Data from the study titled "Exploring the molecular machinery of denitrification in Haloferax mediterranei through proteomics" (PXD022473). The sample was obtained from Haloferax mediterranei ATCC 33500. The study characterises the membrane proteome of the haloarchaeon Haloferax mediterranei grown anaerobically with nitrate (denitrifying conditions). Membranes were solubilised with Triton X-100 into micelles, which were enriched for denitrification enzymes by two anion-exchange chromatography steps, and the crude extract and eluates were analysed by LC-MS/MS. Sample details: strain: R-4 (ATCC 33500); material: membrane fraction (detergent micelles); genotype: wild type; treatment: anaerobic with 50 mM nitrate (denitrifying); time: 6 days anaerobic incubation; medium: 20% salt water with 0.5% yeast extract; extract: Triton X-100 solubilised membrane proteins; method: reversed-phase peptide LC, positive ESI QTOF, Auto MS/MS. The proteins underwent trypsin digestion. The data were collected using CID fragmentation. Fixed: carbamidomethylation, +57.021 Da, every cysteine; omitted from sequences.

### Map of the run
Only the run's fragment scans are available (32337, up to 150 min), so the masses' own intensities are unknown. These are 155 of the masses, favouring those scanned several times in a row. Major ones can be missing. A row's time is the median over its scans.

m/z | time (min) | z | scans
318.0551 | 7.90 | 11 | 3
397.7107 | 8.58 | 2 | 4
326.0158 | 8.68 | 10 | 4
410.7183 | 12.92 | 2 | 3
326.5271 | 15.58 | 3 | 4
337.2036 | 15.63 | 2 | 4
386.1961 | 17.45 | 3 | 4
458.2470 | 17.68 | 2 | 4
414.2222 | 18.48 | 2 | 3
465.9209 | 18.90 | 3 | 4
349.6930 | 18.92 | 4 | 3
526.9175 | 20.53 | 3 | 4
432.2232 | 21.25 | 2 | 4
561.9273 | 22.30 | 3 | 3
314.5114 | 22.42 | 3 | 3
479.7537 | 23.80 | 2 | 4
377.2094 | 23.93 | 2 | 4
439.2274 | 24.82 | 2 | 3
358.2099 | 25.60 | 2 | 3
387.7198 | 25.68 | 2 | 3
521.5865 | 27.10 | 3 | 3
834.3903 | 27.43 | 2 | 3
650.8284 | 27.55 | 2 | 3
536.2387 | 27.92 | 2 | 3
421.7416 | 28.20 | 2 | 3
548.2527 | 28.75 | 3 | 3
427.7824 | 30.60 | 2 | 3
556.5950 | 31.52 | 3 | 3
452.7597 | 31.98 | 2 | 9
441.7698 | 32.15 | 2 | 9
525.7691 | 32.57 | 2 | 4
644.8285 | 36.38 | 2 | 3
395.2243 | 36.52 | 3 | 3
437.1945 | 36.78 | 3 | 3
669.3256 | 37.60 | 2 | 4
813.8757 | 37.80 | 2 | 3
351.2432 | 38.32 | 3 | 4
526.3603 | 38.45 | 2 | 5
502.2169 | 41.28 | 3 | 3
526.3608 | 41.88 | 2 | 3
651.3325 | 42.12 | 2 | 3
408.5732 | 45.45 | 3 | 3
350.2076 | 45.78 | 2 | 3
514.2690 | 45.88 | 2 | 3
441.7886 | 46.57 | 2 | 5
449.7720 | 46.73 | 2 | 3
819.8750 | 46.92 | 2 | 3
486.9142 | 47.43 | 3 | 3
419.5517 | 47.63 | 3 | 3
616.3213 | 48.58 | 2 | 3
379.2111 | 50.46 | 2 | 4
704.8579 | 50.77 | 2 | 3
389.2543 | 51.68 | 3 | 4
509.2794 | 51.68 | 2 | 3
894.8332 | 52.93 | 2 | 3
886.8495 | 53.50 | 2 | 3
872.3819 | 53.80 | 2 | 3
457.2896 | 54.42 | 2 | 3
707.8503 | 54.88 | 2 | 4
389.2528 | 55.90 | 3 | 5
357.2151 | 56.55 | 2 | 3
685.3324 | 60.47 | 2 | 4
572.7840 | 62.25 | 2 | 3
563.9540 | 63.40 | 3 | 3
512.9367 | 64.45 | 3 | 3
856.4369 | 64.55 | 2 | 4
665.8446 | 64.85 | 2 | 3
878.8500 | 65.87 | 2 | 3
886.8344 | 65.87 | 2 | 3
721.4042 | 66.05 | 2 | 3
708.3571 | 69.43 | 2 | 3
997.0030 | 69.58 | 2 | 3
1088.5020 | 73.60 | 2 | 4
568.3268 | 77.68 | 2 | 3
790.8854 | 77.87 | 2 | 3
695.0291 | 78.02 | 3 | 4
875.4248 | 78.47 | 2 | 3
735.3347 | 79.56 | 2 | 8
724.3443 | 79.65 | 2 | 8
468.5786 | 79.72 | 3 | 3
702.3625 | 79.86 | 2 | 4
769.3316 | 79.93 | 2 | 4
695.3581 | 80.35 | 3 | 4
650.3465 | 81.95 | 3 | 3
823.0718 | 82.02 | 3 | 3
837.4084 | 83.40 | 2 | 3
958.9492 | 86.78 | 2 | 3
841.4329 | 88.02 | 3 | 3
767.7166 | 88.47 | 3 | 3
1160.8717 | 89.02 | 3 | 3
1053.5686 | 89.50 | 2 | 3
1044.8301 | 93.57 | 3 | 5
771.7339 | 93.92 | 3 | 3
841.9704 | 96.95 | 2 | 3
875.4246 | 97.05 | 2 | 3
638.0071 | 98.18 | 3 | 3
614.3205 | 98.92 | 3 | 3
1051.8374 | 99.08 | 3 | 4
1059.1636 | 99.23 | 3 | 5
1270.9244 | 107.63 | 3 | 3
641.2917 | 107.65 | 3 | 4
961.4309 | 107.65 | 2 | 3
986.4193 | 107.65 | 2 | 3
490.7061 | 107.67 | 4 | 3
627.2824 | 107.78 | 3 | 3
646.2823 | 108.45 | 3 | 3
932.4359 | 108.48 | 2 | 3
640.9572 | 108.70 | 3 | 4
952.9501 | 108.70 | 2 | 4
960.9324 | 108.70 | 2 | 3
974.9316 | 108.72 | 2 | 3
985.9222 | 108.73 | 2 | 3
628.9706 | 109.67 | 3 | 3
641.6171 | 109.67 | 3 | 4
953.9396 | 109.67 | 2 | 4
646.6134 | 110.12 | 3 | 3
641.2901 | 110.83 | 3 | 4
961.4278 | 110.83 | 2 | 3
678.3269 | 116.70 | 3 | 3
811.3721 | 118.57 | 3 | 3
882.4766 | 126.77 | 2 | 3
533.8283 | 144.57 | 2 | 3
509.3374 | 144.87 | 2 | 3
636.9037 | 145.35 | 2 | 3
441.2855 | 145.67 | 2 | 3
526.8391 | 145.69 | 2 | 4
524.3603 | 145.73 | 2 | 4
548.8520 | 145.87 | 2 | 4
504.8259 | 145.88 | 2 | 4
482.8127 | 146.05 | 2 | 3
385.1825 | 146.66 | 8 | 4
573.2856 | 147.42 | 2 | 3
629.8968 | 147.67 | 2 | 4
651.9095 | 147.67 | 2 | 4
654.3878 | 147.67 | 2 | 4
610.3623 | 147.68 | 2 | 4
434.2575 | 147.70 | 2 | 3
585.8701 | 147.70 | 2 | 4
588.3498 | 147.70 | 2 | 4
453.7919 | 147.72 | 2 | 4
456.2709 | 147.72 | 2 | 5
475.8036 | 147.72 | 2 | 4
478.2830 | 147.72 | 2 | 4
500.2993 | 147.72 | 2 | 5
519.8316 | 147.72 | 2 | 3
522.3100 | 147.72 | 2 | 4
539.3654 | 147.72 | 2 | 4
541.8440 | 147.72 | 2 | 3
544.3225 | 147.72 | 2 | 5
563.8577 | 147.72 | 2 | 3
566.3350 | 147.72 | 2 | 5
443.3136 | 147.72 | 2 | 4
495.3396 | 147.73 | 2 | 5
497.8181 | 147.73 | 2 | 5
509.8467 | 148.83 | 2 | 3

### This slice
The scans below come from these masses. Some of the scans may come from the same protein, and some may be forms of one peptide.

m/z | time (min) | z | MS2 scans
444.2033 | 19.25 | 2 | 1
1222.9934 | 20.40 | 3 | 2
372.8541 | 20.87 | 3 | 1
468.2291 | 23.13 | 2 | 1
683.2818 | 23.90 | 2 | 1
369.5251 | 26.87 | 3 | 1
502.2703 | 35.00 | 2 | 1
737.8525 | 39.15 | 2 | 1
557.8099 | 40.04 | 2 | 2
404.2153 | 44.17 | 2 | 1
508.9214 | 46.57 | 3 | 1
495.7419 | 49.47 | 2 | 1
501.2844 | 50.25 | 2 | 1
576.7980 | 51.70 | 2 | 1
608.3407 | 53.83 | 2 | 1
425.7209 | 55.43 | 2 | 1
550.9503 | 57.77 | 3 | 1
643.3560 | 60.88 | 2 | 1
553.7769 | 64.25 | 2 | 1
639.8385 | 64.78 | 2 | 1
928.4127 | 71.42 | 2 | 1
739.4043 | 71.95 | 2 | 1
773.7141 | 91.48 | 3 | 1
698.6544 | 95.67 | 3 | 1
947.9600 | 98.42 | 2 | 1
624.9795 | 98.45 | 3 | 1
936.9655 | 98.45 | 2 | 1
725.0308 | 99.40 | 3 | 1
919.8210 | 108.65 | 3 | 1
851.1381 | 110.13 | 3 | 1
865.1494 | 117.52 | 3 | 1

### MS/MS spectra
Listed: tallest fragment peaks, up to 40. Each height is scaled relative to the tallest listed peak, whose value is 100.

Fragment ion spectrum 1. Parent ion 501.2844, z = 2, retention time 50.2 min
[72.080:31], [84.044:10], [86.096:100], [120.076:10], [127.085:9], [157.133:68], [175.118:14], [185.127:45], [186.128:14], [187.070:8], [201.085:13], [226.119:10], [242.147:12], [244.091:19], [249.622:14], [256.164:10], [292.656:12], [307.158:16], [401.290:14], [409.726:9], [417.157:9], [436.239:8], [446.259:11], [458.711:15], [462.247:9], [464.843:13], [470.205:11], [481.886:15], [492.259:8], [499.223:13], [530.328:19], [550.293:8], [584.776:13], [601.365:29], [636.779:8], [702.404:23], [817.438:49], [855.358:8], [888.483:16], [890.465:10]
Likeliest peptide: LADTAELLR
Estimated probability: 99%
Other candidates: -
Source protein: LLM class flavin-dependent oxidoreductase (HFX_6363, I3RB74)
Peak labels: {"86.10": "imm(L/I)", "157.13": "a2", "817.44": "y7", "185.13": "b2", "601.37": "y5", "530.33": "y4", "888.48": "y8", "401.29": "y3", "175.12": "y1", "201.09": "int. AE", "84.04": "imm(E-18)", "417.16": "int. DTAE", "187.07": "int. AD"}

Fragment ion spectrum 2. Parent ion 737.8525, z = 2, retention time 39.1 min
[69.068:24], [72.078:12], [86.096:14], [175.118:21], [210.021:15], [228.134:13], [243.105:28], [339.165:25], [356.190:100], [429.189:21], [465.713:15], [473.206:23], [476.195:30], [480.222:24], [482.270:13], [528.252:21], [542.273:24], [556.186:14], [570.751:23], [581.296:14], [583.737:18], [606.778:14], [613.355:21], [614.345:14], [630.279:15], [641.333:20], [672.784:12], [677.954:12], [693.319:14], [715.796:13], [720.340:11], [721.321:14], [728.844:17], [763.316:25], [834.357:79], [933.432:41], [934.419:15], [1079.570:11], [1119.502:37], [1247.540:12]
Likeliest peptide: INQWVADQTEDR
Estimated probability: 99%
Other candidates: -
Source protein: Serine protease (spi, I3R703)
Peak labels: {"356.19": "b3", "834.36": "y7", "933.43": "y8", "1119.50": "y9", "339.17": "b3-17", "763.32": "y6", "542.27": "b4", "429.19": "int. NQW", "175.12": "y1", "528.25": "int. NQWV", "641.33": "b5", "728.84": "parent-18^2+", "630.28": "y5-18", "86.10": "imm(L/I)", "228.13": "b2", "672.78": "y11-17^2+", "72.08": "imm(V)"}

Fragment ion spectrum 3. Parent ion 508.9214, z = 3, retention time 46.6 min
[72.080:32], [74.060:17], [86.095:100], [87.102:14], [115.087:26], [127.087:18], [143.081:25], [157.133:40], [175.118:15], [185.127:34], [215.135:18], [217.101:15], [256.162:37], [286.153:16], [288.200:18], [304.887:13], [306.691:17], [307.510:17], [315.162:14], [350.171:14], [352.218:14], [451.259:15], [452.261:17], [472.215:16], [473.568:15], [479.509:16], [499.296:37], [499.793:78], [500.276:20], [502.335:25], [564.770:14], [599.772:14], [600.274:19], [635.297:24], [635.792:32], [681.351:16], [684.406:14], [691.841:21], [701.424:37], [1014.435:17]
Likeliest peptide: AALAALEDEEHVEK
Estimated probability: 90%
Other candidates: -
Source protein: Histidinol-phosphate aminotransferase (hisC, I3R4B1)
Peak labels: {"86.10": "imm(L/I)", "256.16": "b3", "72.08": "imm(V)", "115.09": "a2", "143.08": "b2", "635.30": "y11^2+", "691.84": "y12^2+", "600.27": "y10^2+ isotope", "74.06": "y1^2+", "1014.44": "y8", "599.77": "y10^2+"}

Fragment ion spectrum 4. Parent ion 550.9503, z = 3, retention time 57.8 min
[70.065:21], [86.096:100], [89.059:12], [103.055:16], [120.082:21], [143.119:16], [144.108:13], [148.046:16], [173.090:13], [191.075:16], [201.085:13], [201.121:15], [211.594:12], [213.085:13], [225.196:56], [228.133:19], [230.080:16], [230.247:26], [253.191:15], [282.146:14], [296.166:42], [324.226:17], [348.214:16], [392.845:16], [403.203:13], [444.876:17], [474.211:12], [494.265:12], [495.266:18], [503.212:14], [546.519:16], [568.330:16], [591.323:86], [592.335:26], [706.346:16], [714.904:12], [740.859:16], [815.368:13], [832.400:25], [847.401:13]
Likeliest peptide: GIDRNEFIDPGYVR
Estimated probability: 90%
Other candidates: -
Source protein: DUF7979 domain-containing protein (HFX_0776, I3R2N9)
Peak labels: {"86.10": "imm(L/I)", "591.32": "y5", "296.17": "y5^2+", "832.40": "b7", "70.07": "imm(P)", "120.08": "imm(F)", "740.86": "y12^2+", "706.35": "y6", "143.12": "a2", "213.09": "int. DP", "815.37": "b7-17", "494.27": "y4"}

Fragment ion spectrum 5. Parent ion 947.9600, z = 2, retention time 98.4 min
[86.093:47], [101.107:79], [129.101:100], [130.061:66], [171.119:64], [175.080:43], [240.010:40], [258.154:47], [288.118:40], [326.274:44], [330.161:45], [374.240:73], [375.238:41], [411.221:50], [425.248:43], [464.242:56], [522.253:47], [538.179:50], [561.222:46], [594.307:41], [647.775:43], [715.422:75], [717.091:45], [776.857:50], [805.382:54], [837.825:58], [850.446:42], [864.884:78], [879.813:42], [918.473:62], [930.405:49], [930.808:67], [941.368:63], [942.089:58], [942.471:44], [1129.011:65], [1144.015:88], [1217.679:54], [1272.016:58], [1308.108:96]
Likeliest peptide: VWDDALEDVDLLDVGAK + a sodium ion in place of a proton (+21.982 Da) (site open)
Estimated probability: 30%
Other candidates: something else 70%
Source protein: Electron transfer flavoprotein beta subunit (etfB, I3R1C0), if the peptide is right
Peak labels: {"129.10": "y1-18", "101.11": "imm(K)", "715.42": "y7", "374.24": "y4", "805.38": "y15^2+", "86.09": "imm(L/I)"}

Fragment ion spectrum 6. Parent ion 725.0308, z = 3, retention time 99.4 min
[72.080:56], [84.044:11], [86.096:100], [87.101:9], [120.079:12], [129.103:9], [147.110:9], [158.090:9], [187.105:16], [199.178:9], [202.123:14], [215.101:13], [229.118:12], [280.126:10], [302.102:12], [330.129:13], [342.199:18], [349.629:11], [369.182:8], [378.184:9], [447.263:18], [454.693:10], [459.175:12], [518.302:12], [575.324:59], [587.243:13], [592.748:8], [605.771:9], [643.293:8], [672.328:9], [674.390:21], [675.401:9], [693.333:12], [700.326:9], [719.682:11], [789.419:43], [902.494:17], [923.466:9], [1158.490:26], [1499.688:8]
Likeliest peptide: VWDDALEDVDLLDVGAK[Carbamyl]TR
Estimated probability: 90%
Other candidates: -
Source protein: Electron transfer flavoprotein beta subunit (etfB, I3R1C0)
Peak labels: {"86.10": "imm(L/I)", "575.32": "y5", "72.08": "imm(V)", "789.42": "y7", "1158.49": "b10", "674.39": "y6", "447.26": "y3", "342.20": "int. DLL", "902.49": "y8", "187.11": "int. DV-28", "215.10": "int. DV", "330.13": "int. DVD", "587.24": "b5", "518.30": "y4", "229.12": "int. DL", "84.04": "imm(E-18)", "158.09": "y1-17", "700.33": "b6", "672.33": "a6", "1499.69": "b13"}

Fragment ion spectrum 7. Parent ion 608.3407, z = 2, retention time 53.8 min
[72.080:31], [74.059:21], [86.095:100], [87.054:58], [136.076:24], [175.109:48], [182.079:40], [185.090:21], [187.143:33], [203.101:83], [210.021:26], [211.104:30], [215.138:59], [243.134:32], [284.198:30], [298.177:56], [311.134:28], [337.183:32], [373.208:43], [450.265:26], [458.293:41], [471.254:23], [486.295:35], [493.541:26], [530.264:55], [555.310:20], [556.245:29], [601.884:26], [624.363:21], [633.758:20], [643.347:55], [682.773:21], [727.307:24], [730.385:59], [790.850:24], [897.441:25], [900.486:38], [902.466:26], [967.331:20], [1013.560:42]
Likeliest peptide: TTLGLSIGSNPR
Estimated probability: 99%
Other candidates: -
Source protein: LLM class flavin-dependent oxidoreductase (HFX_6363, I3RB74)
Peak labels: {"86.10": "imm(L/I)", "203.10": "b2", "730.39": "y7", "215.14": "int. TL", "87.05": "imm(N)", "298.18": "b3-18", "643.35": "y6", "530.26": "y5", "175.11": "a2", "373.21": "b4", "1013.56": "y10", "458.29": "a5", "900.49": "y9", "486.30": "b5", "187.14": "int. TL-28", "284.20": "int. LGL", "74.06": "a1", "185.09": "b2-18", "555.31": "b6-18"}

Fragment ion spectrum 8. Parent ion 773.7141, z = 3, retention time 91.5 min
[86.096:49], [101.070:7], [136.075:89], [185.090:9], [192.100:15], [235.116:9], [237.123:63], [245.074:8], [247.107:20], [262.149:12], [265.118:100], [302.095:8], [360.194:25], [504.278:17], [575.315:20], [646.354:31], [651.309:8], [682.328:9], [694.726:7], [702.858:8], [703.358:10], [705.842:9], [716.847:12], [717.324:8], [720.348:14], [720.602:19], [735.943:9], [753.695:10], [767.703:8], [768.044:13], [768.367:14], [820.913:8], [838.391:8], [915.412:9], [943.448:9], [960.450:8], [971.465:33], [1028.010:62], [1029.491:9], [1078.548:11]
Likeliest peptide: YTLGDEVHPAFSDLQAALESR
Estimated probability: 90%
Other candidates: -
Source protein: Serine protease (spi, I3R703)
Peak labels: {"265.12": "b2", "136.08": "imm(Y)", "237.12": "a2", "1028.01": "y19^2+", "86.10": "imm(L/I)", "971.47": "y18^2+", "646.35": "y6", "360.19": "b3-18", "247.11": "b2-18", "575.32": "y5", "504.28": "y4", "768.04": "parent-17^3+", "262.15": "y2", "1078.55": "y20^2+", "703.36": "y13^2+ isotope", "1029.49": "b19^2+", "235.12": "int. HP", "915.41": "b8", "767.70": "parent-18^3+", "245.07": "int. DE", "702.86": "y13^2+", "820.91": "y15^2+", "302.10": "int. GDE", "101.07": "imm(Q)"}

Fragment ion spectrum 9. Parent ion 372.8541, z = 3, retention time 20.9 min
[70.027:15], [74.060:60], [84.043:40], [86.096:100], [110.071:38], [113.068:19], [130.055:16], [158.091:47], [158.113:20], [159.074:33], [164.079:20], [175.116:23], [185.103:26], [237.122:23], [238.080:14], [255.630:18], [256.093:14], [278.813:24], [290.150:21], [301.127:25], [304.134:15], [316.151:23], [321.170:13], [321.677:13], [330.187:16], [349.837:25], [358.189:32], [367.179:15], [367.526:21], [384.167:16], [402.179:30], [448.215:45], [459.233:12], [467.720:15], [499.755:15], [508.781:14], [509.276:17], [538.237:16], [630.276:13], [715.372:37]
Likeliest peptide: TYHPGIGTDR
Estimated probability: 90%
Other candidates: -
Source protein: LLM class flavin-dependent oxidoreductase (HFX_6363, I3RB74)
Peak labels: {"86.10": "imm(L/I)", "74.06": "a1", "158.09": "y1-17", "448.22": "y4", "110.07": "imm(H)", "715.37": "y7", "358.19": "y7^2+", "402.18": "b3", "175.12": "y1", "237.12": "a2", "290.15": "y2", "538.24": "b5-18", "384.17": "b3-18", "367.18": "parent-17^3+"}

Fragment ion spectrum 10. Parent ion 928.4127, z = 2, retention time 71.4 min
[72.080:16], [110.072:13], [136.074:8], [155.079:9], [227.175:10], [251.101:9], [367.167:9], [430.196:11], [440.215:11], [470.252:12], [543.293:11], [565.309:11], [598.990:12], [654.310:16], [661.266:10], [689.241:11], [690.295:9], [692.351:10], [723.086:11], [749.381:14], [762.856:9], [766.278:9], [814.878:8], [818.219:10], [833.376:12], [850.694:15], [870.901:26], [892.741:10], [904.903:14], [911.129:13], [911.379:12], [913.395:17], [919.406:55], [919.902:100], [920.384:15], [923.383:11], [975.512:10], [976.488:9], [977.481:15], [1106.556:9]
Likeliest peptide: no reliable match

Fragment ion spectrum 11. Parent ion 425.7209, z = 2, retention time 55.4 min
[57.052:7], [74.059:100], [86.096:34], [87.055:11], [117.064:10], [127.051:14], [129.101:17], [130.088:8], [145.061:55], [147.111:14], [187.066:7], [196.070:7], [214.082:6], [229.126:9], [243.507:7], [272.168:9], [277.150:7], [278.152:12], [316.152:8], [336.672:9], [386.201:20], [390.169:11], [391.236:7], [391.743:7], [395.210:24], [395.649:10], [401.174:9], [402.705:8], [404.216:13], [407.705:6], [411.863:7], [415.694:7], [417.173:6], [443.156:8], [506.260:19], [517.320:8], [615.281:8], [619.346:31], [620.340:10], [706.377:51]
Likeliest peptide: unknown

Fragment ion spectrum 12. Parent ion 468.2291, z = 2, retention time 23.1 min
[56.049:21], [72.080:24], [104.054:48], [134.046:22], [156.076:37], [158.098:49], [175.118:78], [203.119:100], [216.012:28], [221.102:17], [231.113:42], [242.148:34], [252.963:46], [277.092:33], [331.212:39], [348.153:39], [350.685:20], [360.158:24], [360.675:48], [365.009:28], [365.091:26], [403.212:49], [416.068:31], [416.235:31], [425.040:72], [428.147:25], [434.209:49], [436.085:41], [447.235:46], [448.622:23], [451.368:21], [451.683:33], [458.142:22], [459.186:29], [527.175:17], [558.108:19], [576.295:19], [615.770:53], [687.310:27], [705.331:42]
Likeliest peptide: MVECIQR
Estimated probability: 30%
Other candidates: something else 70%
Source protein: LLM class flavin-dependent oxidoreductase (HFX_6363, I3RB74), if the peptide is right
Peak labels: {"203.12": "a2", "175.12": "y1", "104.05": "imm(M)", "231.11": "b2", "705.33": "y5", "72.08": "imm(V)", "360.16": "b3", "576.30": "y4"}

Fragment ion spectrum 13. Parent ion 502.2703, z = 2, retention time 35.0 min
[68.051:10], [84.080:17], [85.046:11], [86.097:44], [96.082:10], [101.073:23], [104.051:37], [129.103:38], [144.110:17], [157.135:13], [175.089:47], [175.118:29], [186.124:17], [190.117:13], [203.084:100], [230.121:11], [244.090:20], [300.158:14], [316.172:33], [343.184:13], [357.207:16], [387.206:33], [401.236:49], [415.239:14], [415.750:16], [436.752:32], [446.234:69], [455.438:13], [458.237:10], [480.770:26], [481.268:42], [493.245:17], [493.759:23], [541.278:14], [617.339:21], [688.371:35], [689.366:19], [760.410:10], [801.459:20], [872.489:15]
Likeliest peptide: MALAK[Carbamyl]GVDR
Estimated probability: 90%
Other candidates: -
Source protein: Electron transfer flavoprotein beta subunit (etfB, I3R1C0)
Peak labels: {"203.08": "b2", "446.23": "y4", "401.24": "y7^2+", "175.09": "a2", "86.10": "imm(L/I)", "104.05": "imm(M)", "688.37": "y6", "316.17": "b3", "387.21": "b4", "436.75": "y8^2+", "175.12": "y1", "493.76": "parent-17^2+", "617.34": "y5", "801.46": "y7", "872.49": "y8", "541.28": "b5-17"}

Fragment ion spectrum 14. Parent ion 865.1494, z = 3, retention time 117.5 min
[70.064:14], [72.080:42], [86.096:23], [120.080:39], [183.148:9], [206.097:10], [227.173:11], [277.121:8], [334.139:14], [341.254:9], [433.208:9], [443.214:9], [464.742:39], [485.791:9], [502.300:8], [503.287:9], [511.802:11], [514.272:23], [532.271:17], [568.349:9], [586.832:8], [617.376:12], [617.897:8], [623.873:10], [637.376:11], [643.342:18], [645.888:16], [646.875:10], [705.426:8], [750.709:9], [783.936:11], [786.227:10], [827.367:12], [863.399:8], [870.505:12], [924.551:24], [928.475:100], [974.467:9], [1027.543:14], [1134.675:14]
Likeliest peptide: none found

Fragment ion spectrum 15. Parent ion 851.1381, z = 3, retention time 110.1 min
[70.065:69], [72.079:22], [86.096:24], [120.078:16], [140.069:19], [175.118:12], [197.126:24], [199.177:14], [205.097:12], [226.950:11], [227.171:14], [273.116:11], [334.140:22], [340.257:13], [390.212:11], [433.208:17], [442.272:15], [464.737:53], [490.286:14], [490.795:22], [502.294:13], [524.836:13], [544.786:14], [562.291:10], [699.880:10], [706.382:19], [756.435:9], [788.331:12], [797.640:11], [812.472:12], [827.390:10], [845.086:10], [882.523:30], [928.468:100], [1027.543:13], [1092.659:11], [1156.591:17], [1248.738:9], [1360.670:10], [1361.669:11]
Likeliest peptide: IIIKN[Deamidated]GLEPLVGFEVPVDDLVDR
Estimated probability: 90%
Other candidates: -
Source protein: 3-isopropylmalate dehydratase (HFX_1652, I3R548)
Peak labels: {"928.47": "y8", "70.07": "imm(P)", "464.74": "y8^2+", "882.52": "b8", "197.13": "int. VP", "86.10": "imm(L/I)", "334.14": "int. GFE", "72.08": "imm(V)", "1156.59": "y10", "433.21": "int. VGFE", "120.08": "imm(F)", "490.29": "b9^2+", "227.17": "b2", "199.18": "a2", "1027.54": "y9", "340.26": "b3", "502.29": "y4", "205.10": "int. GF", "175.12": "y1", "812.47": "b15^2+", "1092.66": "b10", "1361.67": "y12 isotope", "273.12": "y2-17", "1360.67": "y12", "1248.74": "b12"}

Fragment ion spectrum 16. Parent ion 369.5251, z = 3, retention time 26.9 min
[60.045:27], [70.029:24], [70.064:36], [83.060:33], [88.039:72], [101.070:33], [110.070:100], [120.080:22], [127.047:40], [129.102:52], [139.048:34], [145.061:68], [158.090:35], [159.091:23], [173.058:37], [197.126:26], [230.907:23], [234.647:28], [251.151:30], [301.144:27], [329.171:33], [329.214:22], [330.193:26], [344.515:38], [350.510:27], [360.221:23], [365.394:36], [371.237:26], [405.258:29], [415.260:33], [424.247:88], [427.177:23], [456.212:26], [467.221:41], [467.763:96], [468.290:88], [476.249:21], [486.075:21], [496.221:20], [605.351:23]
Likeliest peptide: GDSELHPPVR
Estimated probability: 98%
Other candidates: -
Source protein: 3-isopropylmalate dehydratase (HFX_1652, I3R548)
Peak labels: {"110.07": "imm(H)", "467.76": "y8^2+", "468.29": "y4", "424.25": "y7^2+", "88.04": "imm(D)", "145.06": "a2", "467.22": "int. SELH", "173.06": "b2", "70.06": "imm(P)", "158.09": "y1-17", "251.15": "int. LH", "234.65": "y4^2+", "60.05": "imm(S)", "371.24": "y3", "605.35": "y5"}

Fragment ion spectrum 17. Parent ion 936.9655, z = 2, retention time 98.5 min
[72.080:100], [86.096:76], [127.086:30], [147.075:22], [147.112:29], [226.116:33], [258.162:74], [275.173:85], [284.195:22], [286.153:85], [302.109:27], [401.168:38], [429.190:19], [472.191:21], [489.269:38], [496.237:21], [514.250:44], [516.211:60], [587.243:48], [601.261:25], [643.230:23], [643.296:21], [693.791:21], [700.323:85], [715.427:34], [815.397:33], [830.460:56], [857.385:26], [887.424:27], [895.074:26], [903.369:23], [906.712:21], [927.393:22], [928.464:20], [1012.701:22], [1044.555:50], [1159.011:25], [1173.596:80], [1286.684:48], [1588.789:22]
Compared with scan 6, the neutral mass is about 300.15 Da lighter. The peaks in common include that scan's b5 and b6. Shifted by that mass: that scan's y3 to 147.11 (y1 here), y5 to 275.17 (y3 here), y7 to 489.27 (y5 here).
Likeliest peptide: VWDDALEDVDLLDVGAK
Estimated probability: 99%
Other candidates: -
Source protein: Electron transfer flavoprotein beta subunit (etfB, I3R1C0)
Peak labels: {"72.08": "imm(V)", "275.17": "y3", "700.32": "b6", "286.15": "b2", "1173.60": "y11", "86.10": "imm(L/I)", "258.16": "a2", "516.21": "b4", "830.46": "y8", "1044.56": "y10", "587.24": "b5", "1286.68": "y12", "489.27": "y5", "715.43": "y7", "147.11": "y1", "887.42": "y16^2+", "928.46": "parent-17^2+"}

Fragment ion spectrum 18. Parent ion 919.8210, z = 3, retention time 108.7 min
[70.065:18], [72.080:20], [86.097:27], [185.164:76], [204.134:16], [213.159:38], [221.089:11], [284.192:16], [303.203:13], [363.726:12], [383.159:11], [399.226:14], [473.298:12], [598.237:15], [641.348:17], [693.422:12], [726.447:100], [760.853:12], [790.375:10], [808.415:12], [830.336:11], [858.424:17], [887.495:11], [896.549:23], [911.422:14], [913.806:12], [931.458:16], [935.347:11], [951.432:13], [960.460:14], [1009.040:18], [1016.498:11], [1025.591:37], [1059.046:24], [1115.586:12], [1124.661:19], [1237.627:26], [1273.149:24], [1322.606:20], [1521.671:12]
Likeliest peptide: VLADELTDQLDSPTLVEGLPGVGLVGK + a sodium ion in place of a proton (+21.982 Da) (site open)
Estimated probability: 40%
Other candidates: something else 60%
Source protein: 3-isopropylmalate dehydratase (HFX_1652, I3R548), if the peptide is right
Peak labels: {"726.45": "y8", "185.16": "a2", "213.16": "b2", "1025.59": "y11", "86.10": "imm(L/I)", "1237.63": "y24^2+", "1059.05": "y21^2+", "1273.15": "y25^2+", "896.55": "y10", "1322.61": "b12", "72.08": "imm(V)", "1124.66": "y12", "70.07": "imm(P)", "641.35": "b6", "284.19": "b3", "204.13": "y2", "399.23": "b4", "303.20": "y3", "363.73": "y8^2+", "913.81": "parent-18^3+", "1115.59": "y22^2+", "473.30": "y5"}

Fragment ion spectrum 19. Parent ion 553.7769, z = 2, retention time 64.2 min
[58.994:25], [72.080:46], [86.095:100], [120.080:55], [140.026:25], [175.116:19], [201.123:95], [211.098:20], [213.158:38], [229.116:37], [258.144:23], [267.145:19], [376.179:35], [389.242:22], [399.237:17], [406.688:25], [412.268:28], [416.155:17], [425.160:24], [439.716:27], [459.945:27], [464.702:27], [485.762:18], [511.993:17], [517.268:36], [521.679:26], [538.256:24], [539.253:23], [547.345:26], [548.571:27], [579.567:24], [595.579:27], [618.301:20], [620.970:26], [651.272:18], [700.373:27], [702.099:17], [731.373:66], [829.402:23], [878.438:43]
Likeliest peptide: DLFDVEVNR
Estimated probability: 98%
Other candidates: -
Source protein: ABC transporter permease (dppC, I3R932)
Peak labels: {"86.10": "imm(L/I)", "201.12": "a2", "731.37": "y6", "120.08": "imm(F)", "72.08": "imm(V)", "878.44": "y7", "229.12": "b2", "517.27": "y4", "376.18": "b3", "439.72": "y7^2+", "175.12": "y1"}

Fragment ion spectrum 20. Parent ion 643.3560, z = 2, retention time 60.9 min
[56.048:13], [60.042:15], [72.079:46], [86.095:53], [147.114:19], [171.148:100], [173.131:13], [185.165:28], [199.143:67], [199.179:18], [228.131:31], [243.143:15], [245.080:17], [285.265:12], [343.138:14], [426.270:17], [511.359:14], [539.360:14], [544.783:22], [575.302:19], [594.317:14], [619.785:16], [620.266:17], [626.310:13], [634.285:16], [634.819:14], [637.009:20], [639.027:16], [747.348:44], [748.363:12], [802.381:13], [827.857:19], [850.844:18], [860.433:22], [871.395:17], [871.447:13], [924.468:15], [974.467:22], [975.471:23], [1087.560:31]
Likeliest peptide: VVLNLGDEDAIK
Estimated probability: 99%
Other candidates: -
Source protein: ATP-binding protein (HFX_2374, I3R750)
Peak labels: {"171.15": "a2", "199.14": "b2", "86.10": "imm(L/I)", "72.08": "imm(V)", "747.35": "y7", "1087.56": "y10", "975.47": "y9 isotope", "974.47": "y9", "860.43": "y8", "575.30": "y5", "147.11": "y1", "426.27": "b4", "539.36": "b5", "511.36": "a5"}

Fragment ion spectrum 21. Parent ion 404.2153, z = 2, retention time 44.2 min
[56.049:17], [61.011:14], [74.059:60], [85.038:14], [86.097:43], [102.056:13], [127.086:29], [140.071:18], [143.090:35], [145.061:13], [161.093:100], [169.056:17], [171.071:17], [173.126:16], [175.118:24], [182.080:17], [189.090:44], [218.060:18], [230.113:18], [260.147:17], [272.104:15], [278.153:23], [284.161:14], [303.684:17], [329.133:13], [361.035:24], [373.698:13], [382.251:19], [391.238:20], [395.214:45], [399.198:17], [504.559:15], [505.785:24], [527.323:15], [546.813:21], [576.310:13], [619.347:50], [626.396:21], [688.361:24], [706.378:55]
Likeliest peptide: TSLDLMK
Estimated probability: 90%
Other candidates: -
Source protein: Uncharacterized protein (BM92_04495, M0J2Y0)
Peak labels: {"161.09": "a2", "74.06": "a1", "706.38": "y6", "619.35": "y5", "395.21": "parent-18^2+", "86.10": "imm(L/I)", "278.15": "y2", "391.24": "y3", "284.16": "b3-18"}

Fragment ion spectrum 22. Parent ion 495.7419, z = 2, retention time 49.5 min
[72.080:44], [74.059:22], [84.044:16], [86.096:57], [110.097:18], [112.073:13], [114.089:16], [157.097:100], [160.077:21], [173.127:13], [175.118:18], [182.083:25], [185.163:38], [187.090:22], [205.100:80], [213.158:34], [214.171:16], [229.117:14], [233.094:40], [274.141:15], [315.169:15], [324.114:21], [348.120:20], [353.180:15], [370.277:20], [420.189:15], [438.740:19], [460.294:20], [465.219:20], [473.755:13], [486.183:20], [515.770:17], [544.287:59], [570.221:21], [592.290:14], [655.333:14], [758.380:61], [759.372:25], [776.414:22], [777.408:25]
Likeliest peptide: not identified

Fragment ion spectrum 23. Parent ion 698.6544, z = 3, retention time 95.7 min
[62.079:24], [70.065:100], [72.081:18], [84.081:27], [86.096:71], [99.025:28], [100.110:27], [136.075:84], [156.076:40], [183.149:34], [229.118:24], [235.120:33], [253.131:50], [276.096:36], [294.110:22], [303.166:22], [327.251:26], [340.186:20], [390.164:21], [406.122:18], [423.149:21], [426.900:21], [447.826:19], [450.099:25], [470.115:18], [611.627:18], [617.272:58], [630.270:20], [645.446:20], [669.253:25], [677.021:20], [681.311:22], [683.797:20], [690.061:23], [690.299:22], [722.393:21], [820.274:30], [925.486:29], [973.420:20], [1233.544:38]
Likeliest peptide: not identified

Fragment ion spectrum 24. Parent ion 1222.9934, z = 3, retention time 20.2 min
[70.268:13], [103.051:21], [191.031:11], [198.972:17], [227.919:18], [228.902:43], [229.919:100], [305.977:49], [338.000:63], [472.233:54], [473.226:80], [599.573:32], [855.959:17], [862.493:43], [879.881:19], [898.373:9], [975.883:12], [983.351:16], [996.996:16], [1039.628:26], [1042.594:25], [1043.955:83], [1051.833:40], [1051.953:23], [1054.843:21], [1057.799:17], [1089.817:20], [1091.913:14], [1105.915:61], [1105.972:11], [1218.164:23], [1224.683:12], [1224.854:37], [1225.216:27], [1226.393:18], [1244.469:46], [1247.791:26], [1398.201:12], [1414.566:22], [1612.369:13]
Likeliest peptide: none found

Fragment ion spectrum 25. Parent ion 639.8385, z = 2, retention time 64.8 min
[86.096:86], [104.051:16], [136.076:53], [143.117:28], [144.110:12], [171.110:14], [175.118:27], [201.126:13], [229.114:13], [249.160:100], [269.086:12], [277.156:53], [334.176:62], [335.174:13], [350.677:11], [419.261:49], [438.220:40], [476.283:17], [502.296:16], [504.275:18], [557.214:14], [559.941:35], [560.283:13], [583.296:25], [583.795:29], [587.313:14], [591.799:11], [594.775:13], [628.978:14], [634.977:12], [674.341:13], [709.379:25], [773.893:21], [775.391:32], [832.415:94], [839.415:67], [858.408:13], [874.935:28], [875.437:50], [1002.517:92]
Likeliest peptide: LYGIGTGDVLDR
Estimated probability: 99%
Other candidates: -
Source protein: 3-isopropylmalate dehydratase (HFX_1652, I3R548)
Peak labels: {"249.16": "a2", "832.42": "y8", "1002.52": "y10", "86.10": "imm(L/I)", "334.18": "b3", "277.16": "b2", "136.08": "imm(Y)", "775.39": "y7", "583.80": "y11^2+ isotope", "143.12": "int. GI-28", "175.12": "y1", "583.30": "y11^2+", "504.28": "b5", "476.28": "a5", "502.30": "y4", "587.31": "b6-18", "171.11": "int. GI", "674.34": "y6"}

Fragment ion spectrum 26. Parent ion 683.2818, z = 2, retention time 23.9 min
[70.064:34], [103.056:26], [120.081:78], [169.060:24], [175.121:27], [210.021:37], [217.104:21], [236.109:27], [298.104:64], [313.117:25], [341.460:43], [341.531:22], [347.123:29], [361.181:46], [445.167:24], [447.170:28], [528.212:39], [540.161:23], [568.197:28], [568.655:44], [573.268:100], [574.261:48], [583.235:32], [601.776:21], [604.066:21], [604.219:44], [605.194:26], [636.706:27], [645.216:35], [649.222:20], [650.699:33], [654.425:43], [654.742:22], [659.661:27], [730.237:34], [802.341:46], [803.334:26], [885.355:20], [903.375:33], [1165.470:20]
Likeliest peptide: EADFTNDPDGER
Estimated probability: 99%
Other candidates: -
Source protein: Serine protease (spi, I3R703)
Peak labels: {"573.27": "y5", "120.08": "imm(F)", "298.10": "b3-18", "802.34": "y7", "361.18": "y3", "70.06": "imm(P)", "903.38": "y8", "583.24": "y10^2+", "175.12": "y1", "445.17": "b4-18", "1165.47": "y10", "885.36": "y8-18"}

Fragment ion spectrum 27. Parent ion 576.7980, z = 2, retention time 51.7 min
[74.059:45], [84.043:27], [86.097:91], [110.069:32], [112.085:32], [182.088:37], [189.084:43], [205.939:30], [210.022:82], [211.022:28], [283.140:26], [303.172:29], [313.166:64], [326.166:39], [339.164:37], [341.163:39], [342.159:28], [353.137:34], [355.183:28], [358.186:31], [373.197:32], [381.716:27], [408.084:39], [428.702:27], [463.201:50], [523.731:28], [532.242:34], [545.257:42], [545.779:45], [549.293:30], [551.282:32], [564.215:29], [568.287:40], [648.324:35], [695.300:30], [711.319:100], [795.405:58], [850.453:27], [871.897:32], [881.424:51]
Likeliest peptide: LGTGLFTCQR
Estimated probability: 90%
Other candidates: -
Source protein: LLM class flavin-dependent oxidoreductase (HFX_6363, I3RB74)
Peak labels: {"711.32": "y5", "86.10": "imm(L/I)", "881.42": "y7", "463.20": "y3", "74.06": "imm(T)", "568.29": "parent-17^2+", "303.17": "y2", "84.04": "imm(Q-17)"}

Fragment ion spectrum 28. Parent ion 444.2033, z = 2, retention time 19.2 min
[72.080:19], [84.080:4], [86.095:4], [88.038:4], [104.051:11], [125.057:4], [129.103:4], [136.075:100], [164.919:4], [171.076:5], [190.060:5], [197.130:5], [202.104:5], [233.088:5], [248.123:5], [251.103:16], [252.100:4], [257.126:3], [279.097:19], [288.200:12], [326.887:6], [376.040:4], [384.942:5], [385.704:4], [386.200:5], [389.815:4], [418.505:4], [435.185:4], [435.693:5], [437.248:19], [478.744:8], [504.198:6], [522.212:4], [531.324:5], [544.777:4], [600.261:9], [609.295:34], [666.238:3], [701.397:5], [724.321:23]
Likeliest peptide: YDGDVYR
Estimated probability: 75%
Other candidates: something else 25%
Source protein: DUF7979 domain-containing protein (HFX_0776, I3R2N9), if the peptide is right
Peak labels: {"136.08": "imm(Y)", "609.30": "y5", "724.32": "y6", "72.08": "imm(V)", "279.10": "b2", "437.25": "y3", "251.10": "a2", "435.69": "parent-17^2+", "88.04": "imm(D)", "435.19": "parent-18^2+"}

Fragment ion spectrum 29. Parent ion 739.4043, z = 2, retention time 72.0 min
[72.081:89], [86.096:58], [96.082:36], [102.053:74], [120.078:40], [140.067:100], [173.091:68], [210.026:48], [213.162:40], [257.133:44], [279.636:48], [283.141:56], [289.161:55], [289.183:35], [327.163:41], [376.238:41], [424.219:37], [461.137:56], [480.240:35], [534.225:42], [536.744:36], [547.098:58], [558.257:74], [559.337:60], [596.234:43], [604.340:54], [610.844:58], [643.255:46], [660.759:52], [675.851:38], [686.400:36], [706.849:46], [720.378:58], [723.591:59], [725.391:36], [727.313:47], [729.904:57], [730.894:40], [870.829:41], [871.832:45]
Likeliest peptide: no reliable match

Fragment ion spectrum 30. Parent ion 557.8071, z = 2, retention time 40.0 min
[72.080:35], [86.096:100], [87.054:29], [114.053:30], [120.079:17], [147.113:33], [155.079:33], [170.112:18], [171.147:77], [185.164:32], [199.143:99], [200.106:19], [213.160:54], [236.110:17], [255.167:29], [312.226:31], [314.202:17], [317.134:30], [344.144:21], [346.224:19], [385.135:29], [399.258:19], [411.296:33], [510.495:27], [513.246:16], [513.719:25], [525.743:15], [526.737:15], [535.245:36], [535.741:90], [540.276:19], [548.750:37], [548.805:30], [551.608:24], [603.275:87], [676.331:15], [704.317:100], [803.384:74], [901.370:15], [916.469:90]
Likeliest peptide: VVIVTPDESR
Estimated probability: 90%
Other candidates: -
Source protein: Potassium channel protein (kch, I3R7U9)
Peak labels: {"86.10": "imm(L/I)", "704.32": "y6", "199.14": "b2", "916.47": "y8", "603.28": "y5", "171.15": "a2", "803.38": "y7", "213.16": "int. VI", "72.08": "imm(V)", "411.30": "b4", "185.16": "int. VI-28", "312.23": "b3", "548.81": "parent-18^2+"}

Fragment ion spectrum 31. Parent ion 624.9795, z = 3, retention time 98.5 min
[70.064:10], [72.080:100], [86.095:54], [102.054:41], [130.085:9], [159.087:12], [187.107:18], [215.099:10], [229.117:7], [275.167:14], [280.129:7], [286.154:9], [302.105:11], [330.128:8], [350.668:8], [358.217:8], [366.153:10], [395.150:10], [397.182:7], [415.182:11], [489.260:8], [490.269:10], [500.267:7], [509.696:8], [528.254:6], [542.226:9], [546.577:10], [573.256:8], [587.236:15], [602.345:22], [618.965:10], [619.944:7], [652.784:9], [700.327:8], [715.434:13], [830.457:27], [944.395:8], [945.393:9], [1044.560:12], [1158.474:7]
The same neutral mass as scan 17, in a different charge state and at about the same time. Shared peaks include that scan's b2, b5, b6, y3, y5, y7, y8 and y10.
Likeliest peptide: VWDDALEDVDLLDVGAK
Estimated probability: 99%
Other candidates: -
Source protein: Electron transfer flavoprotein beta subunit (etfB, I3R1C0)
Peak labels: {"72.08": "imm(V)", "86.10": "imm(L/I)", "102.05": "imm(E)", "830.46": "y8", "602.35": "y6", "187.11": "int. DV-28", "587.24": "b5", "275.17": "y3", "715.43": "y7", "1044.56": "y10", "415.18": "int. DDAL", "618.97": "parent-18^3+", "215.10": "int. DV", "286.15": "b2", "945.39": "b8 isotope", "130.09": "y1-17", "944.40": "b8", "358.22": "y7^2+", "330.13": "int. DVD", "489.26": "y5", "700.33": "b6", "1158.47": "b10", "229.12": "int. DL"}

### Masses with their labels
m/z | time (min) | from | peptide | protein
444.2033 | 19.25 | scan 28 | YDGDVYR (uncertain) | DUF7979 domain-containing protein (I3R2N9), if the peptide is right
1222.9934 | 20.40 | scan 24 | unlabelled | -
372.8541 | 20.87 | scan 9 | TYHPGIGTDR | LLM class flavin-dependent oxidoreductase (I3RB74)
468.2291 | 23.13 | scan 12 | MVECIQR (only a guess) | LLM class flavin-dependent oxidoreductase (I3RB74), if the peptide is right
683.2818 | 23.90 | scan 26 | EADFTNDPDGER | spi
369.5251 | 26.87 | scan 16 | GDSELHPPVR | 3-isopropylmalate dehydratase (I3R548)
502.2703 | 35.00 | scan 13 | MALAK[Carbamyl]GVDR | etfB
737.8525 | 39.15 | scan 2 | INQWVADQTEDR | spi
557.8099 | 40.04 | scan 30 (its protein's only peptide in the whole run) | VVIVTPDESR | kch (rests on one peptide)
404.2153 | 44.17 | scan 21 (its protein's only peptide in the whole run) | TSLDLMK | Uncharacterized protein (M0J2Y0) (rests on one peptide)
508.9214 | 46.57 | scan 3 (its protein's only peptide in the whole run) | AALAALEDEEHVEK | hisC (rests on one peptide)
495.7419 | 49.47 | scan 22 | unlabelled | -
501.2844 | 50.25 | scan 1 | LADTAELLR | LLM class flavin-dependent oxidoreductase (I3RB74)
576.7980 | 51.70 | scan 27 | LGTGLFTCQR | LLM class flavin-dependent oxidoreductase (I3RB74)
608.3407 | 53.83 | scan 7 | TTLGLSIGSNPR | LLM class flavin-dependent oxidoreductase (I3RB74)
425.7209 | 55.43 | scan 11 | unlabelled | -
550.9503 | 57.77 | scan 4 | GIDRNEFIDPGYVR | DUF7979 domain-containing protein (I3R2N9)
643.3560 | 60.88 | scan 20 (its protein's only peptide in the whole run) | VVLNLGDEDAIK | ATP-binding protein (I3R750) (rests on one peptide)
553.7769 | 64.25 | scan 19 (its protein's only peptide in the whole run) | DLFDVEVNR | dppC (rests on one peptide)
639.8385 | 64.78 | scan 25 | LYGIGTGDVLDR | 3-isopropylmalate dehydratase (I3R548)
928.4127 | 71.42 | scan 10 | unlabelled | -
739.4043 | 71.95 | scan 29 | unlabelled | -
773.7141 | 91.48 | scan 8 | YTLGDEVHPAFSDLQAALESR | spi
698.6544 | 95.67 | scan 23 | unlabelled | -
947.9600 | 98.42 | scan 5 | VWDDALEDVDLLDVGAK plus a sodium ion in place of a proton (+21.982 Da), site not determined (only a guess) | etfB, if the peptide is right
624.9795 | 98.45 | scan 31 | VWDDALEDVDLLDVGAK | etfB
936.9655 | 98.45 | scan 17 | VWDDALEDVDLLDVGAK | etfB
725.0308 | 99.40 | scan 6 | VWDDALEDVDLLDVGAK[Carbamyl]TR | etfB
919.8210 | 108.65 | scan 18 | VLADELTDQLDSPTLVEGLPGVGLVGK with a sodium ion in place of a proton (+21.982 Da); the site is not settled (only a guess) | 3-isopropylmalate dehydratase (I3R548), if the peptide is right
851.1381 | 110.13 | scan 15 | IIIKN[Deamidated]GLEPLVGFEVPVDDLVDR | 3-isopropylmalate dehydratase (I3R548)
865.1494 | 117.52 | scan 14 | unlabelled | -

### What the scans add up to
- Scans 1, 7, 9 and 27: 4 peptides of LLM class flavin-dependent oxidoreductase (HFX_6363, I3RB74). These scans cover residues 3-12, 104-115, 131-139 and 308-317 of its 333 residues. Scan 12 may belong here too.
- Scans 2, 8 and 26: 3 peptides of Serine protease (spi, I3R703). These scans cover residues 124-144, 193-204 and 207-218 of its 453 residues.
- Scans 6, 13, 17 and 31: 3 peptides of Electron transfer flavoprotein beta subunit (etfB, I3R1C0). These scans cover residues 72-80 and 84-102 of its 264 residues. Scan 5 may belong here too.
- Scans 15, 16 and 25: 3 peptides of 3-isopropylmalate dehydratase (HFX_1652, I3R548). These scans cover residues 64-73, 131-142 and 194-216 of its 248 residues. Scan 18 may belong here too.